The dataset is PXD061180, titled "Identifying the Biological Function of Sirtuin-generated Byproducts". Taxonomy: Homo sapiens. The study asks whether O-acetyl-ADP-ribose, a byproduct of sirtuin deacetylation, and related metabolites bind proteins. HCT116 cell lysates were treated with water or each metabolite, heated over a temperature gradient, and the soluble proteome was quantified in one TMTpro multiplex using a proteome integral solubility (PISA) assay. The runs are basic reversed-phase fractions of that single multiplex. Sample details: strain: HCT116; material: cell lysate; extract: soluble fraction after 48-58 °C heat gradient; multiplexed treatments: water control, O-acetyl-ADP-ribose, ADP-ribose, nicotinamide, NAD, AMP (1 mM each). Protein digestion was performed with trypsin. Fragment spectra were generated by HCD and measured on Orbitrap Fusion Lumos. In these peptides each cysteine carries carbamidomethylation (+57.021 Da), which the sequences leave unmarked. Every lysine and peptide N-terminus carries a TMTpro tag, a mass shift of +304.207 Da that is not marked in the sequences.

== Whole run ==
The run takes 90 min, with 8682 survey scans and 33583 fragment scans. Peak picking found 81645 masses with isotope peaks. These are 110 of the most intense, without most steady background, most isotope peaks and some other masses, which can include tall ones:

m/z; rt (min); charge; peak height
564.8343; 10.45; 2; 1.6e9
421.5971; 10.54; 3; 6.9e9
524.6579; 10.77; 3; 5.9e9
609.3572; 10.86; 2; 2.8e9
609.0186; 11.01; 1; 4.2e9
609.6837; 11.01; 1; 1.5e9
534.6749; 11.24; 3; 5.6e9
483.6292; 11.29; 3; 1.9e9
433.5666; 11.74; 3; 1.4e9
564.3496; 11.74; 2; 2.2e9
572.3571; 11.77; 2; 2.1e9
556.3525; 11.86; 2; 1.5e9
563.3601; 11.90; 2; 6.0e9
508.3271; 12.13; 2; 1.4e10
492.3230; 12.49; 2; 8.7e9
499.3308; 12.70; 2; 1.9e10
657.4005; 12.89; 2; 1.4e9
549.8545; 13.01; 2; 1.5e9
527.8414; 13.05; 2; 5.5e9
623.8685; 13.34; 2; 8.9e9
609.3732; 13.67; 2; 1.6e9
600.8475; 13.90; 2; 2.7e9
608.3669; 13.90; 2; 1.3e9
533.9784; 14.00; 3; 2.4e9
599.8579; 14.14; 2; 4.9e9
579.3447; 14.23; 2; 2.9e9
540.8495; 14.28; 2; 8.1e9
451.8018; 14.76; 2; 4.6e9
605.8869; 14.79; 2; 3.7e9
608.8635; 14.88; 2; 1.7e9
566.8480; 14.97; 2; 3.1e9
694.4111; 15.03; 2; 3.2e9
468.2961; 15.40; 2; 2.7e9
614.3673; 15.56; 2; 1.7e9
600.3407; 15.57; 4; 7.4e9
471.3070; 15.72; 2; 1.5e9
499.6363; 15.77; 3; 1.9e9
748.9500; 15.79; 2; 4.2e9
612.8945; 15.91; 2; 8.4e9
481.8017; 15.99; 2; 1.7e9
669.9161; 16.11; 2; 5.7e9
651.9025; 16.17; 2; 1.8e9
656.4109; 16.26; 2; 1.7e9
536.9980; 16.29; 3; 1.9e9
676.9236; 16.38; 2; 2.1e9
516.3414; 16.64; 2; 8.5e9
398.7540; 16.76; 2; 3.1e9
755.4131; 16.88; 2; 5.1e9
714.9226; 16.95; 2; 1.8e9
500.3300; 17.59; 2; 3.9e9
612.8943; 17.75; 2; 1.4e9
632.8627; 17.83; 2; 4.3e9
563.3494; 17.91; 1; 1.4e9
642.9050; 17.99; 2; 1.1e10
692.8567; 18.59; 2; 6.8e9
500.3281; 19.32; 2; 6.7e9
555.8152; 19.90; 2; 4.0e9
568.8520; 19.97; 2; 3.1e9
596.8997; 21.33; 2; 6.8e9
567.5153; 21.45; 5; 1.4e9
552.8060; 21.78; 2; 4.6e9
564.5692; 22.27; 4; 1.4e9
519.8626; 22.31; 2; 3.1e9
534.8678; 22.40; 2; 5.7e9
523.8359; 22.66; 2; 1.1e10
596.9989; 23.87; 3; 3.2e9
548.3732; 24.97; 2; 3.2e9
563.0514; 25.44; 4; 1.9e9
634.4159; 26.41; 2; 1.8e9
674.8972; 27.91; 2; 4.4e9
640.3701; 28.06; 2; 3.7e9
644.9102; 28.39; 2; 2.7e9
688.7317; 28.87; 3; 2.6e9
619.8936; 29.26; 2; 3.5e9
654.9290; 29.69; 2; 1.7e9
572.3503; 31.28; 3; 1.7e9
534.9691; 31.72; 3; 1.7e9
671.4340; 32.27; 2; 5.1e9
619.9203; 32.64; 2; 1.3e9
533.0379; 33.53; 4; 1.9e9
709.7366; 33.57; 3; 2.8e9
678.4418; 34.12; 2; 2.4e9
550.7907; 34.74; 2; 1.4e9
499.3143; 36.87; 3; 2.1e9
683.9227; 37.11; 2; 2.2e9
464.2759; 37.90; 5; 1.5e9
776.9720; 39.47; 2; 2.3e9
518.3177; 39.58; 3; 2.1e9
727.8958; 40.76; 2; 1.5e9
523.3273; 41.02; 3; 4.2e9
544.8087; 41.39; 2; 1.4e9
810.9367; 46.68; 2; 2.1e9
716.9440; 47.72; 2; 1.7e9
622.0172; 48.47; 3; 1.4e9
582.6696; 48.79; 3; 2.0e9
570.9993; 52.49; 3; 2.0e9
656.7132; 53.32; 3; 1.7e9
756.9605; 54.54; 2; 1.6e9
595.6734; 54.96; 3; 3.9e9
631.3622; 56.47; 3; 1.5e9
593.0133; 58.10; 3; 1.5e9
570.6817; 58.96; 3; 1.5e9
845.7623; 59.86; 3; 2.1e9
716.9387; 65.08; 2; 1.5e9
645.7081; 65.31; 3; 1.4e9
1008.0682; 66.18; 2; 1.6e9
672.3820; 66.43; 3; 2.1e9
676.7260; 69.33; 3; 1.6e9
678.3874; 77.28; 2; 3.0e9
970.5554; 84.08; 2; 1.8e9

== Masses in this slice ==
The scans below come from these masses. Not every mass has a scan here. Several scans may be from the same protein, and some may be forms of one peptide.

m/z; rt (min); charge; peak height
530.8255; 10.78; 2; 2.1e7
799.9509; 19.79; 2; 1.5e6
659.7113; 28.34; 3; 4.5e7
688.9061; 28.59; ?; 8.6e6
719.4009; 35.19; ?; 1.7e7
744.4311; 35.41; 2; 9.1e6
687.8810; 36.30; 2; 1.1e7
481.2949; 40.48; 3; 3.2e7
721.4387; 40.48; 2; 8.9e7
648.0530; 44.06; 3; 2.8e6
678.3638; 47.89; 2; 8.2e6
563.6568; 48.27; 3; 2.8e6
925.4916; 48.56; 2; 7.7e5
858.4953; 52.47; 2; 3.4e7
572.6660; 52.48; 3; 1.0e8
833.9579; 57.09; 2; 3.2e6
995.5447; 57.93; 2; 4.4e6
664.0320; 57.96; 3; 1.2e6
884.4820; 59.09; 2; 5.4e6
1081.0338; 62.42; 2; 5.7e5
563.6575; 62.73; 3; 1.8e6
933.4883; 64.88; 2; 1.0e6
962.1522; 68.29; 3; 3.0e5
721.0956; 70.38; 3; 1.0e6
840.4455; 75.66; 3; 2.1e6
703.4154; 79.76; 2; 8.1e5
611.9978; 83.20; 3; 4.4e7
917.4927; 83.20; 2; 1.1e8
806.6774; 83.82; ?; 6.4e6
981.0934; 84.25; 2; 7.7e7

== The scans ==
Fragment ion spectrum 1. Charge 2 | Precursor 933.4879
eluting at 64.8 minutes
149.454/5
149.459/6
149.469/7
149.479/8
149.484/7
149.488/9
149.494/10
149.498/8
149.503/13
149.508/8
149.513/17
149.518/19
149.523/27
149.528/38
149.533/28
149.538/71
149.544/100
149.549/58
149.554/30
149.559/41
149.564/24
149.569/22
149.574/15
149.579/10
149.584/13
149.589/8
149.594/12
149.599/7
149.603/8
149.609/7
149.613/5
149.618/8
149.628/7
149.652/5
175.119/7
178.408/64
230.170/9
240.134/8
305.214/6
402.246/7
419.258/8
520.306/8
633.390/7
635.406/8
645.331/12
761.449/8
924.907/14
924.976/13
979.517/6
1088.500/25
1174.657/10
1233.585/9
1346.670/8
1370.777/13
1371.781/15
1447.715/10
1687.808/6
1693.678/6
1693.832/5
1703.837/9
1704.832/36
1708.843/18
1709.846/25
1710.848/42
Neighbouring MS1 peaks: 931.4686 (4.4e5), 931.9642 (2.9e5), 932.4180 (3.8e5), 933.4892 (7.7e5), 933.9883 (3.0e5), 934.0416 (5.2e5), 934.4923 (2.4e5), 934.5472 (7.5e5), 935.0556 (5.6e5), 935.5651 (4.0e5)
Peak assignments:
y1: 175.12
whole tag: 305.21
y3: 402.25
b1: 419.26
b2: 520.31
b3: 633.39
y5: 645.33
b4: 761.45
prec-17^2: 924.98
b5: 979.52
y8-17: 1088.50
y9: 1233.59
y10: 1346.67
y11: 1447.72
Match: NTIQW[+31.9898]LENELNR
How sure: about even
Also possible: none
Source protein: Kinesin-1 heavy chain (KIF5B, P33176), if the peptide is right

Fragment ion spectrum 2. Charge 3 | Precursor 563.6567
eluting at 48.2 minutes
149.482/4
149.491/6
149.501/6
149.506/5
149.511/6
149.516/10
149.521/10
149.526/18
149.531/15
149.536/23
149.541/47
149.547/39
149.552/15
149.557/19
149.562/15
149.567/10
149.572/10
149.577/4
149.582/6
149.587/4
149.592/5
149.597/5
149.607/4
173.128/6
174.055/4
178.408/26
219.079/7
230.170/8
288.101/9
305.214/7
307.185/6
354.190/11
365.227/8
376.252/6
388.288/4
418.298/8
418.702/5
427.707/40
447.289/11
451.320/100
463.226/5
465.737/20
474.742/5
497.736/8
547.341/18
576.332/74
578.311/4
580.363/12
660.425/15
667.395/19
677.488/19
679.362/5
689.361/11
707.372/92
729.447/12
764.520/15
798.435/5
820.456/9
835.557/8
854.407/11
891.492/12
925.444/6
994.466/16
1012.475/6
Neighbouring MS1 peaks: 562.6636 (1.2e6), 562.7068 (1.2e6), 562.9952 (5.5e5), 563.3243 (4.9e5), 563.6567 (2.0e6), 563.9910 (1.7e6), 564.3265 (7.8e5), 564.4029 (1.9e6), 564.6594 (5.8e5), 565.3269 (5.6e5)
Peak assignments:
whole tag: 305.21
b1: 376.25
b2: 447.29
y1: 451.32
b3: 576.33
y3: 677.49
b4-18: 689.36
b4: 707.37
y4: 764.52
y5: 835.56
b5: 854.41
b6: 925.44
b7-18: 994.47
b7: 1012.48
Match: AAEMM[+15.9949]ASLLK
How sure: almost certain
Also possible: none
Source protein: Kinesin-1 heavy chain (KIF5B, P33176)

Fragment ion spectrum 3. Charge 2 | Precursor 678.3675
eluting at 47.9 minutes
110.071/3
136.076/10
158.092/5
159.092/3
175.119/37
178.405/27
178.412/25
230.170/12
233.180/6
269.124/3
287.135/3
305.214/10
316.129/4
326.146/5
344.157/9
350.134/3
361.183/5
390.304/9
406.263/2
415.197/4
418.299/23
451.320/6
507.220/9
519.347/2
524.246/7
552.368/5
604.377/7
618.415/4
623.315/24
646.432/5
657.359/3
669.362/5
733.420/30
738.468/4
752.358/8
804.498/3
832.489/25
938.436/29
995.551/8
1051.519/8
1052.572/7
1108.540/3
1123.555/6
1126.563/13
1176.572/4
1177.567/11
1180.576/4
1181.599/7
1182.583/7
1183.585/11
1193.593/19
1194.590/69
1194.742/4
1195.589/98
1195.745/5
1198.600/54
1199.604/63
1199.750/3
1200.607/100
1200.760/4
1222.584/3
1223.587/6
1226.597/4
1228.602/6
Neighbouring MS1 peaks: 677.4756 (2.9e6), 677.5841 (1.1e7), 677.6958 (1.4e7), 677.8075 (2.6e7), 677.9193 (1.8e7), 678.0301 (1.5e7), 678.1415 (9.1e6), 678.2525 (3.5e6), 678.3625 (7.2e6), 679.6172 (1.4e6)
Peak assignments:
immonium Y: 136.08
y1-17: 158.09
immonium W: 159.09
y1: 175.12
y2-17: 287.14
whole tag: 305.21
y3-17: 344.16
YGE internal: 350.13
y3: 361.18
a1: 390.30
WEV internal: 415.20
b1: 418.30
y4-17: 507.22
y4: 524.25
b2: 604.38
y5: 623.32
prec-18^2: 669.36
b3: 733.42
y6: 752.36
a4: 804.50
b4: 832.49
y7: 938.44
b5: 995.55
b6: 1052.57
Match: LWEVYGER
How sure: almost certain
Also possible: none
Source protein: Pre-mRNA-processing factor 17 (CDC40, O60508)

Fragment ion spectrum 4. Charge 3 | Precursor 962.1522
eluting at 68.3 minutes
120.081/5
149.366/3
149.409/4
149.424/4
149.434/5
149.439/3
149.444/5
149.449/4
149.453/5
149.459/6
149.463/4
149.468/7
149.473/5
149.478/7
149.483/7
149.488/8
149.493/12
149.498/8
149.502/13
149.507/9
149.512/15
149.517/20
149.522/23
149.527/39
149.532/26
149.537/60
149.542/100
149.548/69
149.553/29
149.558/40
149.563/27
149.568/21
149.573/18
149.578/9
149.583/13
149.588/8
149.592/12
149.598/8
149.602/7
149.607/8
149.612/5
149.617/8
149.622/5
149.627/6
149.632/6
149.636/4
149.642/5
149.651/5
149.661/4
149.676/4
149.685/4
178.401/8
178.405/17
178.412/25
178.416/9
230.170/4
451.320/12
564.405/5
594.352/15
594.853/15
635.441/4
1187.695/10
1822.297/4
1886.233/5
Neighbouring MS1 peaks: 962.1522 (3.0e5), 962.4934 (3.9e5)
Peak assignments: none
Match: no confident match

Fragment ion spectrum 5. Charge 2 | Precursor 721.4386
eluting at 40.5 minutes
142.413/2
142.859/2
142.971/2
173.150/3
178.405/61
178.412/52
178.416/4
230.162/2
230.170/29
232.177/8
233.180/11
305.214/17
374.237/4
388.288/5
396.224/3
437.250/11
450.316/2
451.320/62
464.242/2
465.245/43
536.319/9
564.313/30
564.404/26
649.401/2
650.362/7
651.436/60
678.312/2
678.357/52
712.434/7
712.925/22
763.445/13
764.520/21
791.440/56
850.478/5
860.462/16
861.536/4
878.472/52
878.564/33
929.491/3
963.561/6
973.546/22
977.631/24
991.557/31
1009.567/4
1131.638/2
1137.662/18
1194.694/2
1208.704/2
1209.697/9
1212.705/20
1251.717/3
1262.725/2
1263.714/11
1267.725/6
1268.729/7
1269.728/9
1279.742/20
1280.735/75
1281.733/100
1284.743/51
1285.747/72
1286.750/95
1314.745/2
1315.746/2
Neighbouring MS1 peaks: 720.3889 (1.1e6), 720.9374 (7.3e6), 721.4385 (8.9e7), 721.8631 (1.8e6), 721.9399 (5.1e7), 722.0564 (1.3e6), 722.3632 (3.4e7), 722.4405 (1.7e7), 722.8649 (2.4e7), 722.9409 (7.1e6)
Peak assignments:
whole tag: 305.21
a1: 437.25
y1: 451.32
b1: 465.25
a2: 536.32
b2: 564.31
y2: 564.40
a3: 650.36
y3: 651.44
b3: 678.36
prec-18^2: 712.43
prec-17^2: 712.93
a4: 763.45
y4: 764.52
b4: 791.44
a5: 850.48
b5-18: 860.46
y5-17: 861.54
b5: 878.47
y5: 878.56
a6: 963.56
b6-18: 973.55
y6: 977.63
b6: 991.56
Match: CVNLSIK
How sure: almost certain
Also possible: none
Source protein: Gasdermin-D (GSDMD, P57764)

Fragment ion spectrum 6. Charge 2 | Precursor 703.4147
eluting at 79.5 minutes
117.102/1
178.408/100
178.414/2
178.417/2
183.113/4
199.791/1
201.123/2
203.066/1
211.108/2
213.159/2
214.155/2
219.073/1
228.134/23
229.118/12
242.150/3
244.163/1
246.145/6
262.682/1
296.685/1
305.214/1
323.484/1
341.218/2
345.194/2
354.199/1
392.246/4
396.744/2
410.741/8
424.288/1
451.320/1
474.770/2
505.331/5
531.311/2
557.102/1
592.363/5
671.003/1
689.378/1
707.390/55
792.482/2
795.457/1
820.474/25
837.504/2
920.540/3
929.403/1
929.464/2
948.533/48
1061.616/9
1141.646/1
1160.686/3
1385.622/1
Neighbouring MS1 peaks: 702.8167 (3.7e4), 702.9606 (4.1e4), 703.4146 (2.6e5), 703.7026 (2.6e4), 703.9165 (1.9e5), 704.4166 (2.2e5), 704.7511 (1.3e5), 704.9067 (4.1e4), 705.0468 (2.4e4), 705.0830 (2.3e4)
Peak assignments:
LS-18 internal: 183.11
LS internal: 201.12
SD internal: 203.07
IV internal: 213.16
IQ-28 internal: 214.16
y2-18: 228.13
y2-17: 229.12
IQ internal: 242.15
y2: 246.15
whole tag: 305.21
QIV internal: 341.22
b1: 392.25
b2: 505.33
b3: 592.36
b4-18: 689.38
b4: 707.39
a5: 792.48
b5: 820.47
a6: 920.54
b6: 948.53
b7: 1061.62
b8: 1160.69
Match: SLSDIQIVQV
How sure: almost certain
Also possible: none
Source protein: Probable E3 ubiquitin-protein ligase HERC4 (HERC4, Q5GLZ8)

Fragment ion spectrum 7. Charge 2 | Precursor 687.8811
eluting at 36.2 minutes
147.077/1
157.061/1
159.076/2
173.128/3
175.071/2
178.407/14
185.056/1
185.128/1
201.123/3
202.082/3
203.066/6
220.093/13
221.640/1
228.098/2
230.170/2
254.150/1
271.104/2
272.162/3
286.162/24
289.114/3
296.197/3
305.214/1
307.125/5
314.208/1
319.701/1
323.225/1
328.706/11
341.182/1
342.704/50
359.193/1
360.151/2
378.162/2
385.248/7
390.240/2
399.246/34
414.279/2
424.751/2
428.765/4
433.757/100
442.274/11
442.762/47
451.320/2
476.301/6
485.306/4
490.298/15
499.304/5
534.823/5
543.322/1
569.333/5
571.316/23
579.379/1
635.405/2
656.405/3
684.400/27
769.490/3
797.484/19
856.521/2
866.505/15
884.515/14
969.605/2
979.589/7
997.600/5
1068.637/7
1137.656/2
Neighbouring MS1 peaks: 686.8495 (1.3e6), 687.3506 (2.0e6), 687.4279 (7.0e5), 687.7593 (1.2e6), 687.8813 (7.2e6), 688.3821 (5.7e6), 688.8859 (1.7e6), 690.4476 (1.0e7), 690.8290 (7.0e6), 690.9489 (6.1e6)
Peak assignments:
SS-28 internal: 147.08
SS-18 internal: 157.06
AS internal: 159.08
LS-28 internal: 173.13
SS internal: 175.07
LA internal: 185.13
LS internal: 201.12
y2-18: 202.08
y2-17: 203.07
y2: 220.09
SLA-18 internal: 254.15
SLA internal: 272.16
y3-18: 289.11
LLS-18 internal: 296.20
whole tag: 305.21
y3: 307.13
LLS internal: 314.21
SLAS internal: 359.19
y4-18: 360.15
y4: 378.16
a1: 414.28
b5-18^2: 433.76
b1: 442.27
b5^2: 442.76
b6-18^2: 490.30
b6^2: 499.30
b7^2: 534.82
a2: 543.32
b8-18^2: 569.33
b2: 571.32
a3: 656.41
b3: 684.40
a4: 769.49
b4: 797.48
a5: 856.52
b5-18: 866.51
b5: 884.52
a6: 969.61
b6-18: 979.59
b6: 997.60
b7: 1068.64
b8-18: 1137.66
Match: HELLSLASSN
How sure: almost certain
Also possible: none
Source protein: Eukaryotic translation initiation factor 3 subunit H (EIF3H, O15372)

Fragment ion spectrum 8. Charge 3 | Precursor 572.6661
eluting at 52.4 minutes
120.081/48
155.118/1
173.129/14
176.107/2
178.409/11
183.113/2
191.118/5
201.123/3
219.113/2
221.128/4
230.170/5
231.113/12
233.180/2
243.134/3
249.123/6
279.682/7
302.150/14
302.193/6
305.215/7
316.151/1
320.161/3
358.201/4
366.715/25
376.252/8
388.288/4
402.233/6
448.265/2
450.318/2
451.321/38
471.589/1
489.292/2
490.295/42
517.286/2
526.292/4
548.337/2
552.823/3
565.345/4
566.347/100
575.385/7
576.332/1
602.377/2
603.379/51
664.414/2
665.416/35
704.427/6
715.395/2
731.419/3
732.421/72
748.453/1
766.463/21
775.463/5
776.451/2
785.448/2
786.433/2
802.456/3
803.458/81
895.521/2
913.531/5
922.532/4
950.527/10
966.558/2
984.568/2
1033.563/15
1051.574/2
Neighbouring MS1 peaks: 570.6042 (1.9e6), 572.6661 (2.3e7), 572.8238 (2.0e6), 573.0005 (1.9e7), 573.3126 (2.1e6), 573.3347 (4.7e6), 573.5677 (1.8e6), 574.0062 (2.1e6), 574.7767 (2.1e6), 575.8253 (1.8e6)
Peak assignments:
immonium F: 120.08
TV-28 internal: 173.13
TV-18 internal: 183.11
AF-28 internal: 191.12
TV internal: 201.12
AF internal: 219.11
FT-28 internal: 221.13
FT-18 internal: 231.11
LE internal: 243.13
FT internal: 249.12
AFT-18 internal: 302.15
whole tag: 305.22
TVD internal: 316.15
AFT internal: 320.16
b1: 376.25
y5-18^2: 448.27
y1: 451.32
b2: 490.30
y2-18: 548.34
y2: 566.35
a3: 575.39
b3: 603.38
y3: 665.42
a4: 704.43
b4-17: 715.40
b4: 732.42
y4-18: 748.45
y4: 766.46
a5: 775.46
b5-18: 785.45
b5-17: 786.43
b5: 803.46
y5-18: 895.52
y5: 913.53
a6: 922.53
b6: 950.53
y6-18: 966.56
y6: 984.57
b7-18: 1033.56
b7: 1051.57
Match: ANLEAFTVDK
How sure: almost certain
Also possible: none
Source protein: Kinesin-1 heavy chain (KIF5B, P33176)

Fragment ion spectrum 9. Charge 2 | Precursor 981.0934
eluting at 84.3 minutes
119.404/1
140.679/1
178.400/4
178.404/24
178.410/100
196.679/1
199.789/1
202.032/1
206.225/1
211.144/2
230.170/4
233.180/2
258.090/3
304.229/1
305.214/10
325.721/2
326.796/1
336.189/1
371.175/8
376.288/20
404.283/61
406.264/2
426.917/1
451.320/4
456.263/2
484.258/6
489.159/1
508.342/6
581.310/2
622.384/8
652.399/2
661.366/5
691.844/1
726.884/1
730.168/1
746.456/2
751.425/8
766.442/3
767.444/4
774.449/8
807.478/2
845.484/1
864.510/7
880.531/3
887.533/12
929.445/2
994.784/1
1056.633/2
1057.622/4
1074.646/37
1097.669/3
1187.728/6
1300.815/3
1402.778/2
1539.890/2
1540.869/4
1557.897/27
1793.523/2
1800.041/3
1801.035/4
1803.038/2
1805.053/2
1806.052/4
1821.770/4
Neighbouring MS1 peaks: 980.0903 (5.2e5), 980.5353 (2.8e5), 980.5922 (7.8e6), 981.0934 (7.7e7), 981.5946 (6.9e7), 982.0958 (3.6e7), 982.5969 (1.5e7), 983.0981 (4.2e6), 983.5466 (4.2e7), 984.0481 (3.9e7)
Peak assignments:
LP internal: 211.14
PC internal: 258.09
whole tag: 305.21
PCI internal: 371.18
a1: 376.29
b1: 404.28
y1: 451.32
PCIL internal: 484.26
y2: 508.34
PCILP internal: 581.31
y3: 622.38
b3: 661.37
a4: 746.46
y4: 751.43
b4: 774.45
y5: 864.51
b5: 887.53
y7-18: 1056.63
y7-17: 1057.62
y7: 1074.65
b7: 1097.67
y8: 1187.73
y9: 1300.82
y11-18: 1539.89
y11-17: 1540.87
y11: 1557.90
Match: VPCILPIIENGK
How sure: almost certain
Also possible: none
Source protein: ERBB receptor feedback inhibitor 1 (ERRFI1, Q9UJM3)

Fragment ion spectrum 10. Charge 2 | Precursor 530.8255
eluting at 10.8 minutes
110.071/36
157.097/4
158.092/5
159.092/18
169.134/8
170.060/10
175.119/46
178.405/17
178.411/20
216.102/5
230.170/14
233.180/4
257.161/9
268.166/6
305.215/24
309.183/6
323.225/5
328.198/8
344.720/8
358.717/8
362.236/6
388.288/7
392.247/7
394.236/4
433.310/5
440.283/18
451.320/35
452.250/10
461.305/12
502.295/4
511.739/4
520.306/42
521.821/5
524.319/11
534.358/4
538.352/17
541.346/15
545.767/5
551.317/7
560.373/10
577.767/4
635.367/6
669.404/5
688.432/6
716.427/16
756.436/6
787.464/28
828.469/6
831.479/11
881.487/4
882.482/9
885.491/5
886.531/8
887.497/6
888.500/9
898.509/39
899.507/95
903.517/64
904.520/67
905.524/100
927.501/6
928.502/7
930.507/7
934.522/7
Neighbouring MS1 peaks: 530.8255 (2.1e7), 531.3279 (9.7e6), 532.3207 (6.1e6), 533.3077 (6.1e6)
Peak assignments:
y1-17: 158.09
y1: 175.12
y2-17: 257.16
PVA internal: 268.17
whole tag: 305.22
y3-17: 328.20
b1: 392.25
b2-18: 502.30
b2: 520.31
prec-18^2: 521.82
y5-17: 524.32
y5: 541.35
y6: 669.40
a4: 688.43
b4: 716.43
b5: 787.46
b6: 886.53
Match: SQPVAVR
How sure: almost certain
Also possible: none
Source protein: Kinesin-1 heavy chain (KIF5B, P33176)

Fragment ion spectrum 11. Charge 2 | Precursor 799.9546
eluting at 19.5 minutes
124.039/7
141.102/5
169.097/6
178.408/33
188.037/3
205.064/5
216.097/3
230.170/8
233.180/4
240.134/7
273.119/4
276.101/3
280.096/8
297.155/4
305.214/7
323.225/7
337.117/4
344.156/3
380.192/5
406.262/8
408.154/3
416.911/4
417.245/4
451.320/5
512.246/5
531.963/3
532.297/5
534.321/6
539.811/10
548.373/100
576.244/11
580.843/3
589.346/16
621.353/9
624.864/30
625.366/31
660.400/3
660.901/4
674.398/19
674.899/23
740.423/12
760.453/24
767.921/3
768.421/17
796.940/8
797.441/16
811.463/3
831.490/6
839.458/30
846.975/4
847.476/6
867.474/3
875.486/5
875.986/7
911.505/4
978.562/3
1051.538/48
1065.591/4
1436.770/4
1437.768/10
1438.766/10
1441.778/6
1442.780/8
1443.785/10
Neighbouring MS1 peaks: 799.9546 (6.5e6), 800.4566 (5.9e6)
Peak assignments:
whole tag: 305.21
b1: 406.26
y1: 451.32
b2: 534.32
y2: 548.37
b3: 621.35
a4: 740.42
y4: 760.45
b4: 768.42
a5: 811.46
y5: 831.49
b5: 839.46
y6: 978.56
b7: 1051.54
y7: 1065.59
Match: TQSFAPDPK
How sure: almost certain
Also possible: none
Source protein: ERBB receptor feedback inhibitor 1 (ERRFI1, Q9UJM3)

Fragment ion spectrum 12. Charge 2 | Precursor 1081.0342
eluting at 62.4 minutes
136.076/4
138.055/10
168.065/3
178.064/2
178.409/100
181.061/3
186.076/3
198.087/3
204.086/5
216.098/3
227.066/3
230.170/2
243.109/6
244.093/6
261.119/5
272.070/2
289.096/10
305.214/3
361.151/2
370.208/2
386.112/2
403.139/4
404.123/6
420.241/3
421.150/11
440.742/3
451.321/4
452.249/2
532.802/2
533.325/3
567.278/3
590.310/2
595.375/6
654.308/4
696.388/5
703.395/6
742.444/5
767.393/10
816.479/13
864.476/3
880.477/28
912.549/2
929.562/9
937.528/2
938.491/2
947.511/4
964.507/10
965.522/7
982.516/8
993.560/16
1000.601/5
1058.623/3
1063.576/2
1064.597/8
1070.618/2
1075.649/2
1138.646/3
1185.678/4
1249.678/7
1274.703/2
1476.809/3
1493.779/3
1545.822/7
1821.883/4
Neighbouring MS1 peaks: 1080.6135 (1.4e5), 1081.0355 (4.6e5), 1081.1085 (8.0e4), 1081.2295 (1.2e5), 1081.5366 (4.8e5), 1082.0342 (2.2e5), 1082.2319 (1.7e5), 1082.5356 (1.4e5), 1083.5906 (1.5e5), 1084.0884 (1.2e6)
Peak assignments:
immonium Y: 136.08
y2-18: 243.11
y2-17: 244.09
y2: 261.12
whole tag: 305.21
IAGQ internal: 370.21
y3-18: 403.14
y3-17: 404.12
y3: 421.15
b1: 452.25
b2: 567.28
b3-64: 590.31
b3: 654.31
b4-64: 703.40
b4: 767.39
b5-64: 816.48
b5: 880.48
b6-64: 929.56
b6: 993.56
b7-64: 1000.60
b7: 1064.60
b9-64: 1185.68
b9: 1249.68
b11: 1476.81
Match: M[+15.9949]DSLLIAGQINTYCQN
How sure: almost certain
Also possible: none
Source protein: Eukaryotic translation initiation factor 3 subunit H (EIF3H, O15372)

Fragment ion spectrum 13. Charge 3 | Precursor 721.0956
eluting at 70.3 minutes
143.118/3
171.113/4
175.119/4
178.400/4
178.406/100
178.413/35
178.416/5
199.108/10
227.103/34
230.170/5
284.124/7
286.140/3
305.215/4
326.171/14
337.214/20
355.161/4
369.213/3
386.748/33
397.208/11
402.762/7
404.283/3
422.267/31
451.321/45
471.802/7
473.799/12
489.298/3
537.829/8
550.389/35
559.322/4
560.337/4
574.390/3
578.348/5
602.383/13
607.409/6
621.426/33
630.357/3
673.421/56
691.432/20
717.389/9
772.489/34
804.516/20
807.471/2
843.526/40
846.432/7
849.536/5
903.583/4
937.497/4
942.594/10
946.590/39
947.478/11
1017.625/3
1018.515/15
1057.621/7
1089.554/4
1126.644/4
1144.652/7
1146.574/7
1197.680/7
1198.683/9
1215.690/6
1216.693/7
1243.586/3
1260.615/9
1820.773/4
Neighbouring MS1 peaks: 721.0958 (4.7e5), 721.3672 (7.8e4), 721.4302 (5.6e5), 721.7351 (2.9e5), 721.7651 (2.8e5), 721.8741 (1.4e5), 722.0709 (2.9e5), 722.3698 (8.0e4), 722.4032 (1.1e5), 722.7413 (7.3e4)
Peak assignments:
AV-28 internal: 143.12
AV internal: 171.11
PE-28 internal: 199.11
PE internal: 227.10
AVD internal: 286.14
whole tag: 305.22
PEV internal: 326.17
APEV internal: 397.21
y1: 451.32
y6^2: 473.80
b2: 489.30
y2: 550.39
a3: 574.39
b3: 602.38
y3: 621.43
b4: 673.42
b5: 772.49
b6: 843.53
y5: 849.54
b7: 942.59
y6: 946.59
y7: 1017.63
b8: 1057.62
b9-18: 1126.64
b9: 1144.65
b10-18: 1197.68
b10-18+i: 1198.68
b10: 1215.69
b10+i: 1216.69
Match: PSLAVAVDSAPEVAVK
How sure: almost certain
Also possible: none
Source protein: Pre-mRNA-processing factor 17 (CDC40, O60508)

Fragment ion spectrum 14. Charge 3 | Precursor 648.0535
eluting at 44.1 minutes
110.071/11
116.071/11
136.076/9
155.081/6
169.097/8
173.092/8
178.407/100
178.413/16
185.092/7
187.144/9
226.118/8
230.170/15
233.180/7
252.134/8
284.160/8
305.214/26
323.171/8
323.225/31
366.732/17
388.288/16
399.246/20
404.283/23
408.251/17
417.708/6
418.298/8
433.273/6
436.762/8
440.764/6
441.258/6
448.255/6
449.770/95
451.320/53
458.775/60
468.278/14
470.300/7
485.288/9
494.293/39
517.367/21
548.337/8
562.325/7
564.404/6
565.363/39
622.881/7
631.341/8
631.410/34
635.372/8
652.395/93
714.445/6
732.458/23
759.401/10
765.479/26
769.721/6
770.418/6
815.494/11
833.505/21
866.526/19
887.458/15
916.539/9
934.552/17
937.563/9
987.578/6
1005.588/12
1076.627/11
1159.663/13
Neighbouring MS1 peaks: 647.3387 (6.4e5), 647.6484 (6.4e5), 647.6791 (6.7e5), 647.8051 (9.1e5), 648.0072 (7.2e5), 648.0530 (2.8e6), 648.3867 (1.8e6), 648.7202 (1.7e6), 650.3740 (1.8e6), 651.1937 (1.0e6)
Peak assignments:
whole tag: 305.21
b1: 404.28
y1: 451.32
b2: 517.37
y2-17: 548.34
y2: 565.36
b3: 631.41
y3-17: 635.37
y3: 652.40
b4-18: 714.45
b4: 732.46
y4: 765.48
b5-18: 815.49
b5: 833.51
y5: 866.53
b6-18: 916.54
b6: 934.55
y6: 937.56
b7-18: 987.58
b7: 1005.59
b8: 1076.63
b9-18: 1159.66
Match: VLNTTTAATLSNK
How sure: almost certain
Also possible: none
Source protein: Protein MON2 homolog (MON2, Q7Z3U7)

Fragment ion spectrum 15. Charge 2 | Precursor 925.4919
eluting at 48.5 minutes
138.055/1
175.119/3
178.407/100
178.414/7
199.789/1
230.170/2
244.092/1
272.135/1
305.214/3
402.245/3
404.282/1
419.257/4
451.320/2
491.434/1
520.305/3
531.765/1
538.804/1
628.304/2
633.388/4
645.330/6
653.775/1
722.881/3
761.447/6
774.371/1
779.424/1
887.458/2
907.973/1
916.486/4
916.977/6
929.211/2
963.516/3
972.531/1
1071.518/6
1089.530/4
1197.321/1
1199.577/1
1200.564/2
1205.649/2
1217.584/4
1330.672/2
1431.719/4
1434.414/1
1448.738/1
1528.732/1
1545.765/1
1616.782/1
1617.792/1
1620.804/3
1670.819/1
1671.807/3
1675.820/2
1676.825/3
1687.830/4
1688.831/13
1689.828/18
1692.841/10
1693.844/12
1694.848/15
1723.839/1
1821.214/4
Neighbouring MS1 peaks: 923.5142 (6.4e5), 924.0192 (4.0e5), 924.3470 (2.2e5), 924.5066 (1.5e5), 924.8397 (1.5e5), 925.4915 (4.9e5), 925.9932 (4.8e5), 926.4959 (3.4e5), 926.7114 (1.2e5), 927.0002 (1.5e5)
Peak assignments:
y1: 175.12
y2-17: 272.14
whole tag: 305.21
y3: 402.25
b1: 419.26
b2: 520.31
y5-17: 628.30
b3: 633.39
y5: 645.33
b4: 761.45
y6: 774.37
y7: 887.46
prec-18^2: 916.49
prec-17^2: 916.98
b5: 963.52
y8-18: 1071.52
y8: 1089.53
y9-18: 1199.58
y9-17: 1200.56
b7: 1205.65
y9: 1217.58
y10: 1330.67
y11: 1431.72
b9: 1448.74
Match: NTIQW[+15.9949]LENELNR
How sure: highly likely
Also possible: none
Source protein: Kinesin-1 heavy chain (KIF5B, P33176)

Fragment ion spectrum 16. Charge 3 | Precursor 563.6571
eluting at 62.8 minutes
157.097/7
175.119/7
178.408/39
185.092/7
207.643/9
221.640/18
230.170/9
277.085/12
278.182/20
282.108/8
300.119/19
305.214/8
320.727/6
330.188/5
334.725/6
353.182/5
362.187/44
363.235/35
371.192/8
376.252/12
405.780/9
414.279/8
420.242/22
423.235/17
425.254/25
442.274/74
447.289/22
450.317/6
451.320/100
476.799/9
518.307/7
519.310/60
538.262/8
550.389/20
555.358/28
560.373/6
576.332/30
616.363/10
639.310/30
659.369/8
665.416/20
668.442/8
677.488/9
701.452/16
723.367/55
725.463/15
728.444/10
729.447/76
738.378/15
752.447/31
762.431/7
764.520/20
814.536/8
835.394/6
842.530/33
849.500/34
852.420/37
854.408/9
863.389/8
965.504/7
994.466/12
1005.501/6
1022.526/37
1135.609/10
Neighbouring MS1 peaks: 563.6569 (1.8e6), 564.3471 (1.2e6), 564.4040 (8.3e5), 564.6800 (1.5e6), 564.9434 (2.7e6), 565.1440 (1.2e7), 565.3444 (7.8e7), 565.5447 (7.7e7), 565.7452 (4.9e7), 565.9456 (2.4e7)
Same precursor as scan 2, but 15 min later. A modification may sit on another residue here, which would move the fragments between the two sites. Recurring here: scan 2's b1, b2, b3, b5, y1, y3 and y4.
Peak assignments:
whole tag: 305.21
b1: 376.25
b2: 447.29
y1: 451.32
b3: 576.33
b4-64: 659.37
y3: 677.49
b4: 723.37
y4: 764.52
b5: 854.41
b7-18: 994.47
Match: AAEM[+15.9949]MASLLK
How sure: almost certain
Also possible: none
Source protein: Kinesin-1 heavy chain (KIF5B, P33176)
Further peaks fit a co-eluting peptide: DVPLLPSDVK [z=3] - b2 519.31, y2 550.39, b3 616.36, y3 665.42, b4 729.45, y4 752.45, b5 842.53, y5 849.50

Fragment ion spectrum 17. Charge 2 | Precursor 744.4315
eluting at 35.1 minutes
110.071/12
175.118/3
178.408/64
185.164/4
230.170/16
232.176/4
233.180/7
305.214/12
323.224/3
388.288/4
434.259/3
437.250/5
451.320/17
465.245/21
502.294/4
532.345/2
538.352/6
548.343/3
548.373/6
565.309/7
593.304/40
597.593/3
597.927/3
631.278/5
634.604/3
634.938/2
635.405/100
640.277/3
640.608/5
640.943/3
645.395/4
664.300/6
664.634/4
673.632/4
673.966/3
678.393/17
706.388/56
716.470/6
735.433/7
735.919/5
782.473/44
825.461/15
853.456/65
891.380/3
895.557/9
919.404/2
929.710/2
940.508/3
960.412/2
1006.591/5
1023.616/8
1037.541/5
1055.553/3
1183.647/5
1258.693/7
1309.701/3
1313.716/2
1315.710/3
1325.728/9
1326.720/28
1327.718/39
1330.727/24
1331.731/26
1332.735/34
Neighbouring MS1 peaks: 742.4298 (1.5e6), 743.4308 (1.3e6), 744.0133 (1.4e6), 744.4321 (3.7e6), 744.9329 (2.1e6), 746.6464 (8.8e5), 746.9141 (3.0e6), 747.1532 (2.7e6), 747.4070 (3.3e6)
Peak assignments:
whole tag: 305.21
a1: 437.25
y1: 451.32
b1: 465.25
y2: 538.35
a2: 565.31
b2: 593.30
y3: 635.41
a3: 678.39
b3: 706.39
prec-17^2: 735.92
y4: 782.47
a4: 825.46
b4: 853.46
y5: 895.56
y6-17: 1006.59
y6: 1023.62
b6: 1037.54
Match: CQIFPSK
How sure: almost certain
Also possible: none
Source protein: Protein cereblon (CRBN, Q96SW2)

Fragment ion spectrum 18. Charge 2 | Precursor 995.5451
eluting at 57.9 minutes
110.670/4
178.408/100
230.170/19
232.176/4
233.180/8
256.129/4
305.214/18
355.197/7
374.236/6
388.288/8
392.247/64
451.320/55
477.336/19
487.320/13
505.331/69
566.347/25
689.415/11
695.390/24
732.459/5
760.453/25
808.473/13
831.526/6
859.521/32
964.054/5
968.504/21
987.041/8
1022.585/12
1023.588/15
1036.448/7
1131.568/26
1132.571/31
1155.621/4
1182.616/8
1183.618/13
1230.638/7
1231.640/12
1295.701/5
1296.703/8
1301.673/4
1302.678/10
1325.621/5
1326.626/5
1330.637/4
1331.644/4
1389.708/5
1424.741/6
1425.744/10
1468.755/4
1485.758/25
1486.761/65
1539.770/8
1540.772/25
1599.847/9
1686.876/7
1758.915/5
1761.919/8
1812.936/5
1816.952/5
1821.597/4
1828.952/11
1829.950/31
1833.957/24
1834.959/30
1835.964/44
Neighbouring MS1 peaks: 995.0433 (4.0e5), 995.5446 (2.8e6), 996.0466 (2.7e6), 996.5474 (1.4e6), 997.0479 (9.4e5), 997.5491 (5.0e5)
Peak assignments:
PSA internal: 256.13
whole tag: 305.21
PSAV internal: 355.20
b1: 392.25
y1: 451.32
a2: 477.34
b2-18: 487.32
b2: 505.33
y2: 566.35
b4: 689.42
y3: 695.39
a5: 732.46
b5: 760.45
y4: 808.47
a6: 831.53
b6: 859.52
y5: 968.50
b7: 1022.59
b7+i: 1023.59
y6: 1131.57
y6+i: 1132.57
b8: 1182.62
y7: 1230.64
b9: 1295.70
y8: 1301.67
b10: 1424.74
y10: 1485.76
b11: 1539.77
Match: SLPSAVYCIEDK
How sure: almost certain
Also possible: none
Source protein: U4/U6.U5 tri-snRNP-associated protein 1 (SART1, O43290)

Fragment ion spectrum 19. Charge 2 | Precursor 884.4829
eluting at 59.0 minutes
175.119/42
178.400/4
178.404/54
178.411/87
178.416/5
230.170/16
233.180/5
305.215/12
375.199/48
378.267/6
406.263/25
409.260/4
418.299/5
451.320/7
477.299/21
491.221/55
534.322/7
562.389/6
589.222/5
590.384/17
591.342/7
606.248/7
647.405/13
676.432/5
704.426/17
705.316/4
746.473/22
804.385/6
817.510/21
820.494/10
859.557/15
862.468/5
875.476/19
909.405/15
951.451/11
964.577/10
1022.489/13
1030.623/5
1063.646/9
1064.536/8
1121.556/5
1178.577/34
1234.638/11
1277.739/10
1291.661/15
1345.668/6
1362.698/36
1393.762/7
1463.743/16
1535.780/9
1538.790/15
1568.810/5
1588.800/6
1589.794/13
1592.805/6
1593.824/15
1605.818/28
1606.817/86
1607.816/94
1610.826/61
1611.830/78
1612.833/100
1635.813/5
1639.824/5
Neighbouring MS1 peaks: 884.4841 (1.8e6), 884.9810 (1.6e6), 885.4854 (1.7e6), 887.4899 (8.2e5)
Peak assignments:
y1: 175.12
whole tag: 305.22
y3: 375.20
a1: 378.27
b1: 406.26
b2: 477.30
a3: 562.39
b3: 590.38
b4: 647.41
b5: 746.47
b6: 859.56
prec-18^2: 875.48
y8: 909.41
y9: 1022.49
b8: 1030.62
y10: 1121.56
y11: 1178.58
y12: 1291.66
y13-17: 1345.67
y13: 1362.70
b11: 1393.76
Match: TAIGVIGNFTDAER
How sure: almost certain
Also possible: none
Source protein: Kinesin-1 heavy chain (KIF5B, P33176)

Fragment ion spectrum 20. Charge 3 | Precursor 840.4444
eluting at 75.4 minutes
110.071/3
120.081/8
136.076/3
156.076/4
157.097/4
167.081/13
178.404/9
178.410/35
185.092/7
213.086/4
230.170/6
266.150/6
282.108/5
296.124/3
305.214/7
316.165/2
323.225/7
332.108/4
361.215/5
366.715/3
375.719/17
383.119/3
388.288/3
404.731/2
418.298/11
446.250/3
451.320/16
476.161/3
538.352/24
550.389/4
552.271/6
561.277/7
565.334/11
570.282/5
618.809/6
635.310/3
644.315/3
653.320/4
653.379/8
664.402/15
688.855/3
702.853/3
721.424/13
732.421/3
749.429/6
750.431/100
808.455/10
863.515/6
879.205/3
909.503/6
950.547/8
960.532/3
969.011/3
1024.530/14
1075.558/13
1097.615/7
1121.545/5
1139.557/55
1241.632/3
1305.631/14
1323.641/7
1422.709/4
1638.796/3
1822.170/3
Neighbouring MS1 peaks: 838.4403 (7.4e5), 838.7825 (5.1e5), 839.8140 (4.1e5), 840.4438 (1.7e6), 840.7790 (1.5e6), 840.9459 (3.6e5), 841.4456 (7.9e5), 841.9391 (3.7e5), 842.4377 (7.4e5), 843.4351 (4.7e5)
Peak assignments:
immonium F: 120.08
VG internal: 157.10
PS-18 internal: 167.08
PS internal: 185.09
DP internal: 213.09
whole tag: 305.21
TDD internal: 332.11
y4-18^2: 366.72
y4^2: 375.72
b1: 418.30
y1: 451.32
y2: 538.35
b2: 565.33
y3: 653.38
b3: 664.40
b4: 721.42
y4-18: 732.42
y4: 750.43
b5: 808.46
y5: 863.52
b6: 909.50
y6: 950.55
b7-64: 960.53
b7: 1024.53
b8-64: 1075.56
y7: 1097.62
b8-18: 1121.55
b8: 1139.56
b10-18: 1305.63
b10: 1323.64
b11: 1422.71
b13-18: 1638.80
Match: IM[+15.9949]VGSTDDPSVFSLPDSK
How sure: almost certain
Also possible: none
Source protein: 5'-AMP-activated protein kinase subunit beta-2 (PRKAB2, O43741)

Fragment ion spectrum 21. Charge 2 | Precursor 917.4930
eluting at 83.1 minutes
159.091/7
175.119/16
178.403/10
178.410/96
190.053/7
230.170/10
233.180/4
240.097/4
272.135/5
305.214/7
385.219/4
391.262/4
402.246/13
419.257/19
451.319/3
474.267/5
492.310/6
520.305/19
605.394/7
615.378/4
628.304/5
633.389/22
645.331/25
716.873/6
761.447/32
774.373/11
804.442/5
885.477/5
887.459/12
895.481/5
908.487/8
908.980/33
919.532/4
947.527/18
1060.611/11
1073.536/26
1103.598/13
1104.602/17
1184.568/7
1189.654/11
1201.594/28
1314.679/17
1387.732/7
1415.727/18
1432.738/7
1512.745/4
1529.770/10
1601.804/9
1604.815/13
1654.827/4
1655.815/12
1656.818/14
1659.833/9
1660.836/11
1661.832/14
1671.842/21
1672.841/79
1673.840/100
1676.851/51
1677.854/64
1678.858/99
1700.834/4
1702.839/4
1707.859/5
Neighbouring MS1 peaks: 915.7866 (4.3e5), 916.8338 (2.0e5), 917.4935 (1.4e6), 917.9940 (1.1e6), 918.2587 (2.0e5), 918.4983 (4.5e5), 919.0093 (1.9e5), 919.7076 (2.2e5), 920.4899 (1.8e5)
Relative to scan 15, this peptide measures about 16.00 Da lighter. Shared peaks include that scan's b2, b3, b4, y1, y3, y5, y6 and y7. Shifted by that mass: scan 15's b5 to 947.53, b7 to 1189.65, b9 to 1432.74, y8 to 1073.54, y9 to 1201.59.
Peak assignments:
immonium W: 159.09
y1: 175.12
y2-17: 272.14
whole tag: 305.21
y3-17: 385.22
a1: 391.26
y3: 402.25
b1: 419.26
a2: 492.31
b2: 520.31
a3: 605.39
b3-18: 615.38
y5-17: 628.30
b3: 633.39
y5: 645.33
b4: 761.45
y6: 774.37
y7: 887.46
prec-18^2: 908.49
prec-17^2: 908.98
a5: 919.53
b5: 947.53
b6: 1060.61
y8: 1073.54
y9-17: 1184.57
b7: 1189.65
y9: 1201.59
y10: 1314.68
y11: 1415.73
b9: 1432.74
Match: NTIQWLENELNR
How sure: almost certain
Also possible: none
Source protein: Kinesin-1 heavy chain (KIF5B, P33176)

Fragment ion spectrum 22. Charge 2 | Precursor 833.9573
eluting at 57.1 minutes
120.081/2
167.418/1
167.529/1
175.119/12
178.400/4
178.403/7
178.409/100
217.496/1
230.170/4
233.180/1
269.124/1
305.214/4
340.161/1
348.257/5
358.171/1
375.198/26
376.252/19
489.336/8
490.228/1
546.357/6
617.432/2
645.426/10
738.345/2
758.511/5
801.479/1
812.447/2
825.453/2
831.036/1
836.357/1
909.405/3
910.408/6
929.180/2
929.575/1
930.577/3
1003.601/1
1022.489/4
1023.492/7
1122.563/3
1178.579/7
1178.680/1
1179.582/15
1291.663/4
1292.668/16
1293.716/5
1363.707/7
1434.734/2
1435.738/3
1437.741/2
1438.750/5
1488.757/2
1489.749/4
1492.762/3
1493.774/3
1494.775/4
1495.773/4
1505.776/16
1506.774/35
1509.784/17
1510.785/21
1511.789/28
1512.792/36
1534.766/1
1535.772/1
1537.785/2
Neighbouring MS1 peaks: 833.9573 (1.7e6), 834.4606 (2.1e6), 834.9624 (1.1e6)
Compared with scan 19, the neutral mass is about 101.05 Da lighter. Shared peaks include scan 19's y1, y3, y8, y9, y11 and y12. Moved by the same mass: that scan's b2 to 376.25 (b1 here), b3 to 489.34 (b2 here), b4 to 546.36 (b3 here), b5 to 645.43 (b4 here), b6 to 758.51 (b5 here).
Peak assignments:
immonium F: 120.08
y1: 175.12
whole tag: 305.21
a1: 348.26
y3-17: 358.17
y3: 375.20
b1: 376.25
b2: 489.34
y4: 490.23
b3: 546.36
a4: 617.43
b4: 645.43
y6: 738.35
b5: 758.51
prec-17^2: 825.45
y8: 909.41
b7: 929.58
y9: 1022.49
y11: 1178.58
y12: 1291.66
Match: AIGVIGNFTDAER
How sure: almost certain
Also possible: none
Source protein: Kinesin-1 heavy chain (KIF5B, P33176)

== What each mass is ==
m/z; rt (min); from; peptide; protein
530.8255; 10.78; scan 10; SQPVAVR; KIF5B
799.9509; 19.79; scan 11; TQSFAPDPK; ERRFI1
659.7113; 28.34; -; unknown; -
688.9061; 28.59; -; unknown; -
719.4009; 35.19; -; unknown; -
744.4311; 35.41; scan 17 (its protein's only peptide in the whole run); CQIFPSK; CRBN (rests on one peptide)
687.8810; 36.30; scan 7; HELLSLASSN; EIF3H
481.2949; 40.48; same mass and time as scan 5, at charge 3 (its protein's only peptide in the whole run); CVNLSIK; GSDMD (rests on one peptide)
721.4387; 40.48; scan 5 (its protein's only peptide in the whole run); CVNLSIK; GSDMD (rests on one peptide)
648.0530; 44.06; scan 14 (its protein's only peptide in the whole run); VLNTTTAATLSNK; MON2 (rests on one peptide)
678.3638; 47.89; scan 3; LWEVYGER; CDC40
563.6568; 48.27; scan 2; AAEMM[+15.9949]ASLLK; KIF5B
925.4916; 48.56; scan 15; NTIQW[+15.9949]LENELNR; KIF5B
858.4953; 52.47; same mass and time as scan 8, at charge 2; ANLEAFTVDK; KIF5B
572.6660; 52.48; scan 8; ANLEAFTVDK; KIF5B
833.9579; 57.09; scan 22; AIGVIGNFTDAER; KIF5B
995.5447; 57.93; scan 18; SLPSAVYCIEDK; SART1
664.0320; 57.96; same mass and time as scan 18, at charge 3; SLPSAVYCIEDK; SART1
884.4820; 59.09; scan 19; TAIGVIGNFTDAER; KIF5B
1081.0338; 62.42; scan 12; M[+15.9949]DSLLIAGQINTYCQN; EIF3H
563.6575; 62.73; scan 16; AAEM[+15.9949]MASLLK; KIF5B
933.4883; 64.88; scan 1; NTIQW[+31.9898]LENELNR (only a guess); KIF5B, if the peptide is right
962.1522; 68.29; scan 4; unknown; -
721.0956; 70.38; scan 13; PSLAVAVDSAPEVAVK; CDC40
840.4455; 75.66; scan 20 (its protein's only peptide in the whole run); IM[+15.9949]VGSTDDPSVFSLPDSK; PRKAB2 (rests on one peptide)
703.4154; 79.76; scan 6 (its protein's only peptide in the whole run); SLSDIQIVQV; HERC4 (rests on one peptide)
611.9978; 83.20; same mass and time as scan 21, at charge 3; NTIQWLENELNR; KIF5B
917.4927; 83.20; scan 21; NTIQWLENELNR; KIF5B
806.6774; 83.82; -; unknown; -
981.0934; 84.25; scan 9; VPCILPIIENGK; ERRFI1

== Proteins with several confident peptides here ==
- Scans 2, 8, 10, 15, 16, 19, 21 and 22: 6 peptides of Kinesin-1 heavy chain (KIF5B, P33176). These scans cover residues 356-367, 385-394, 405-418, 551-560 and 950-956 of its 963 residues. Scan 1 may belong here too.
- Scans 3 and 13: 2 peptides of Pre-mRNA-processing factor 17 (CDC40, O60508). These scans cover residues 48-63 and 315-322 of its 579 residues.
- Scans 7 and 12: 2 peptides of Eukaryotic translation initiation factor 3 subunit H (EIF3H, O15372). These scans cover residues 228-237 and 314-329 of its 352 residues.
- Scans 9 and 11: 2 peptides of ERBB receptor feedback inhibitor 1 (ERRFI1, Q9UJM3). These scans cover residues 349-357 and 376-387 of its 462 residues.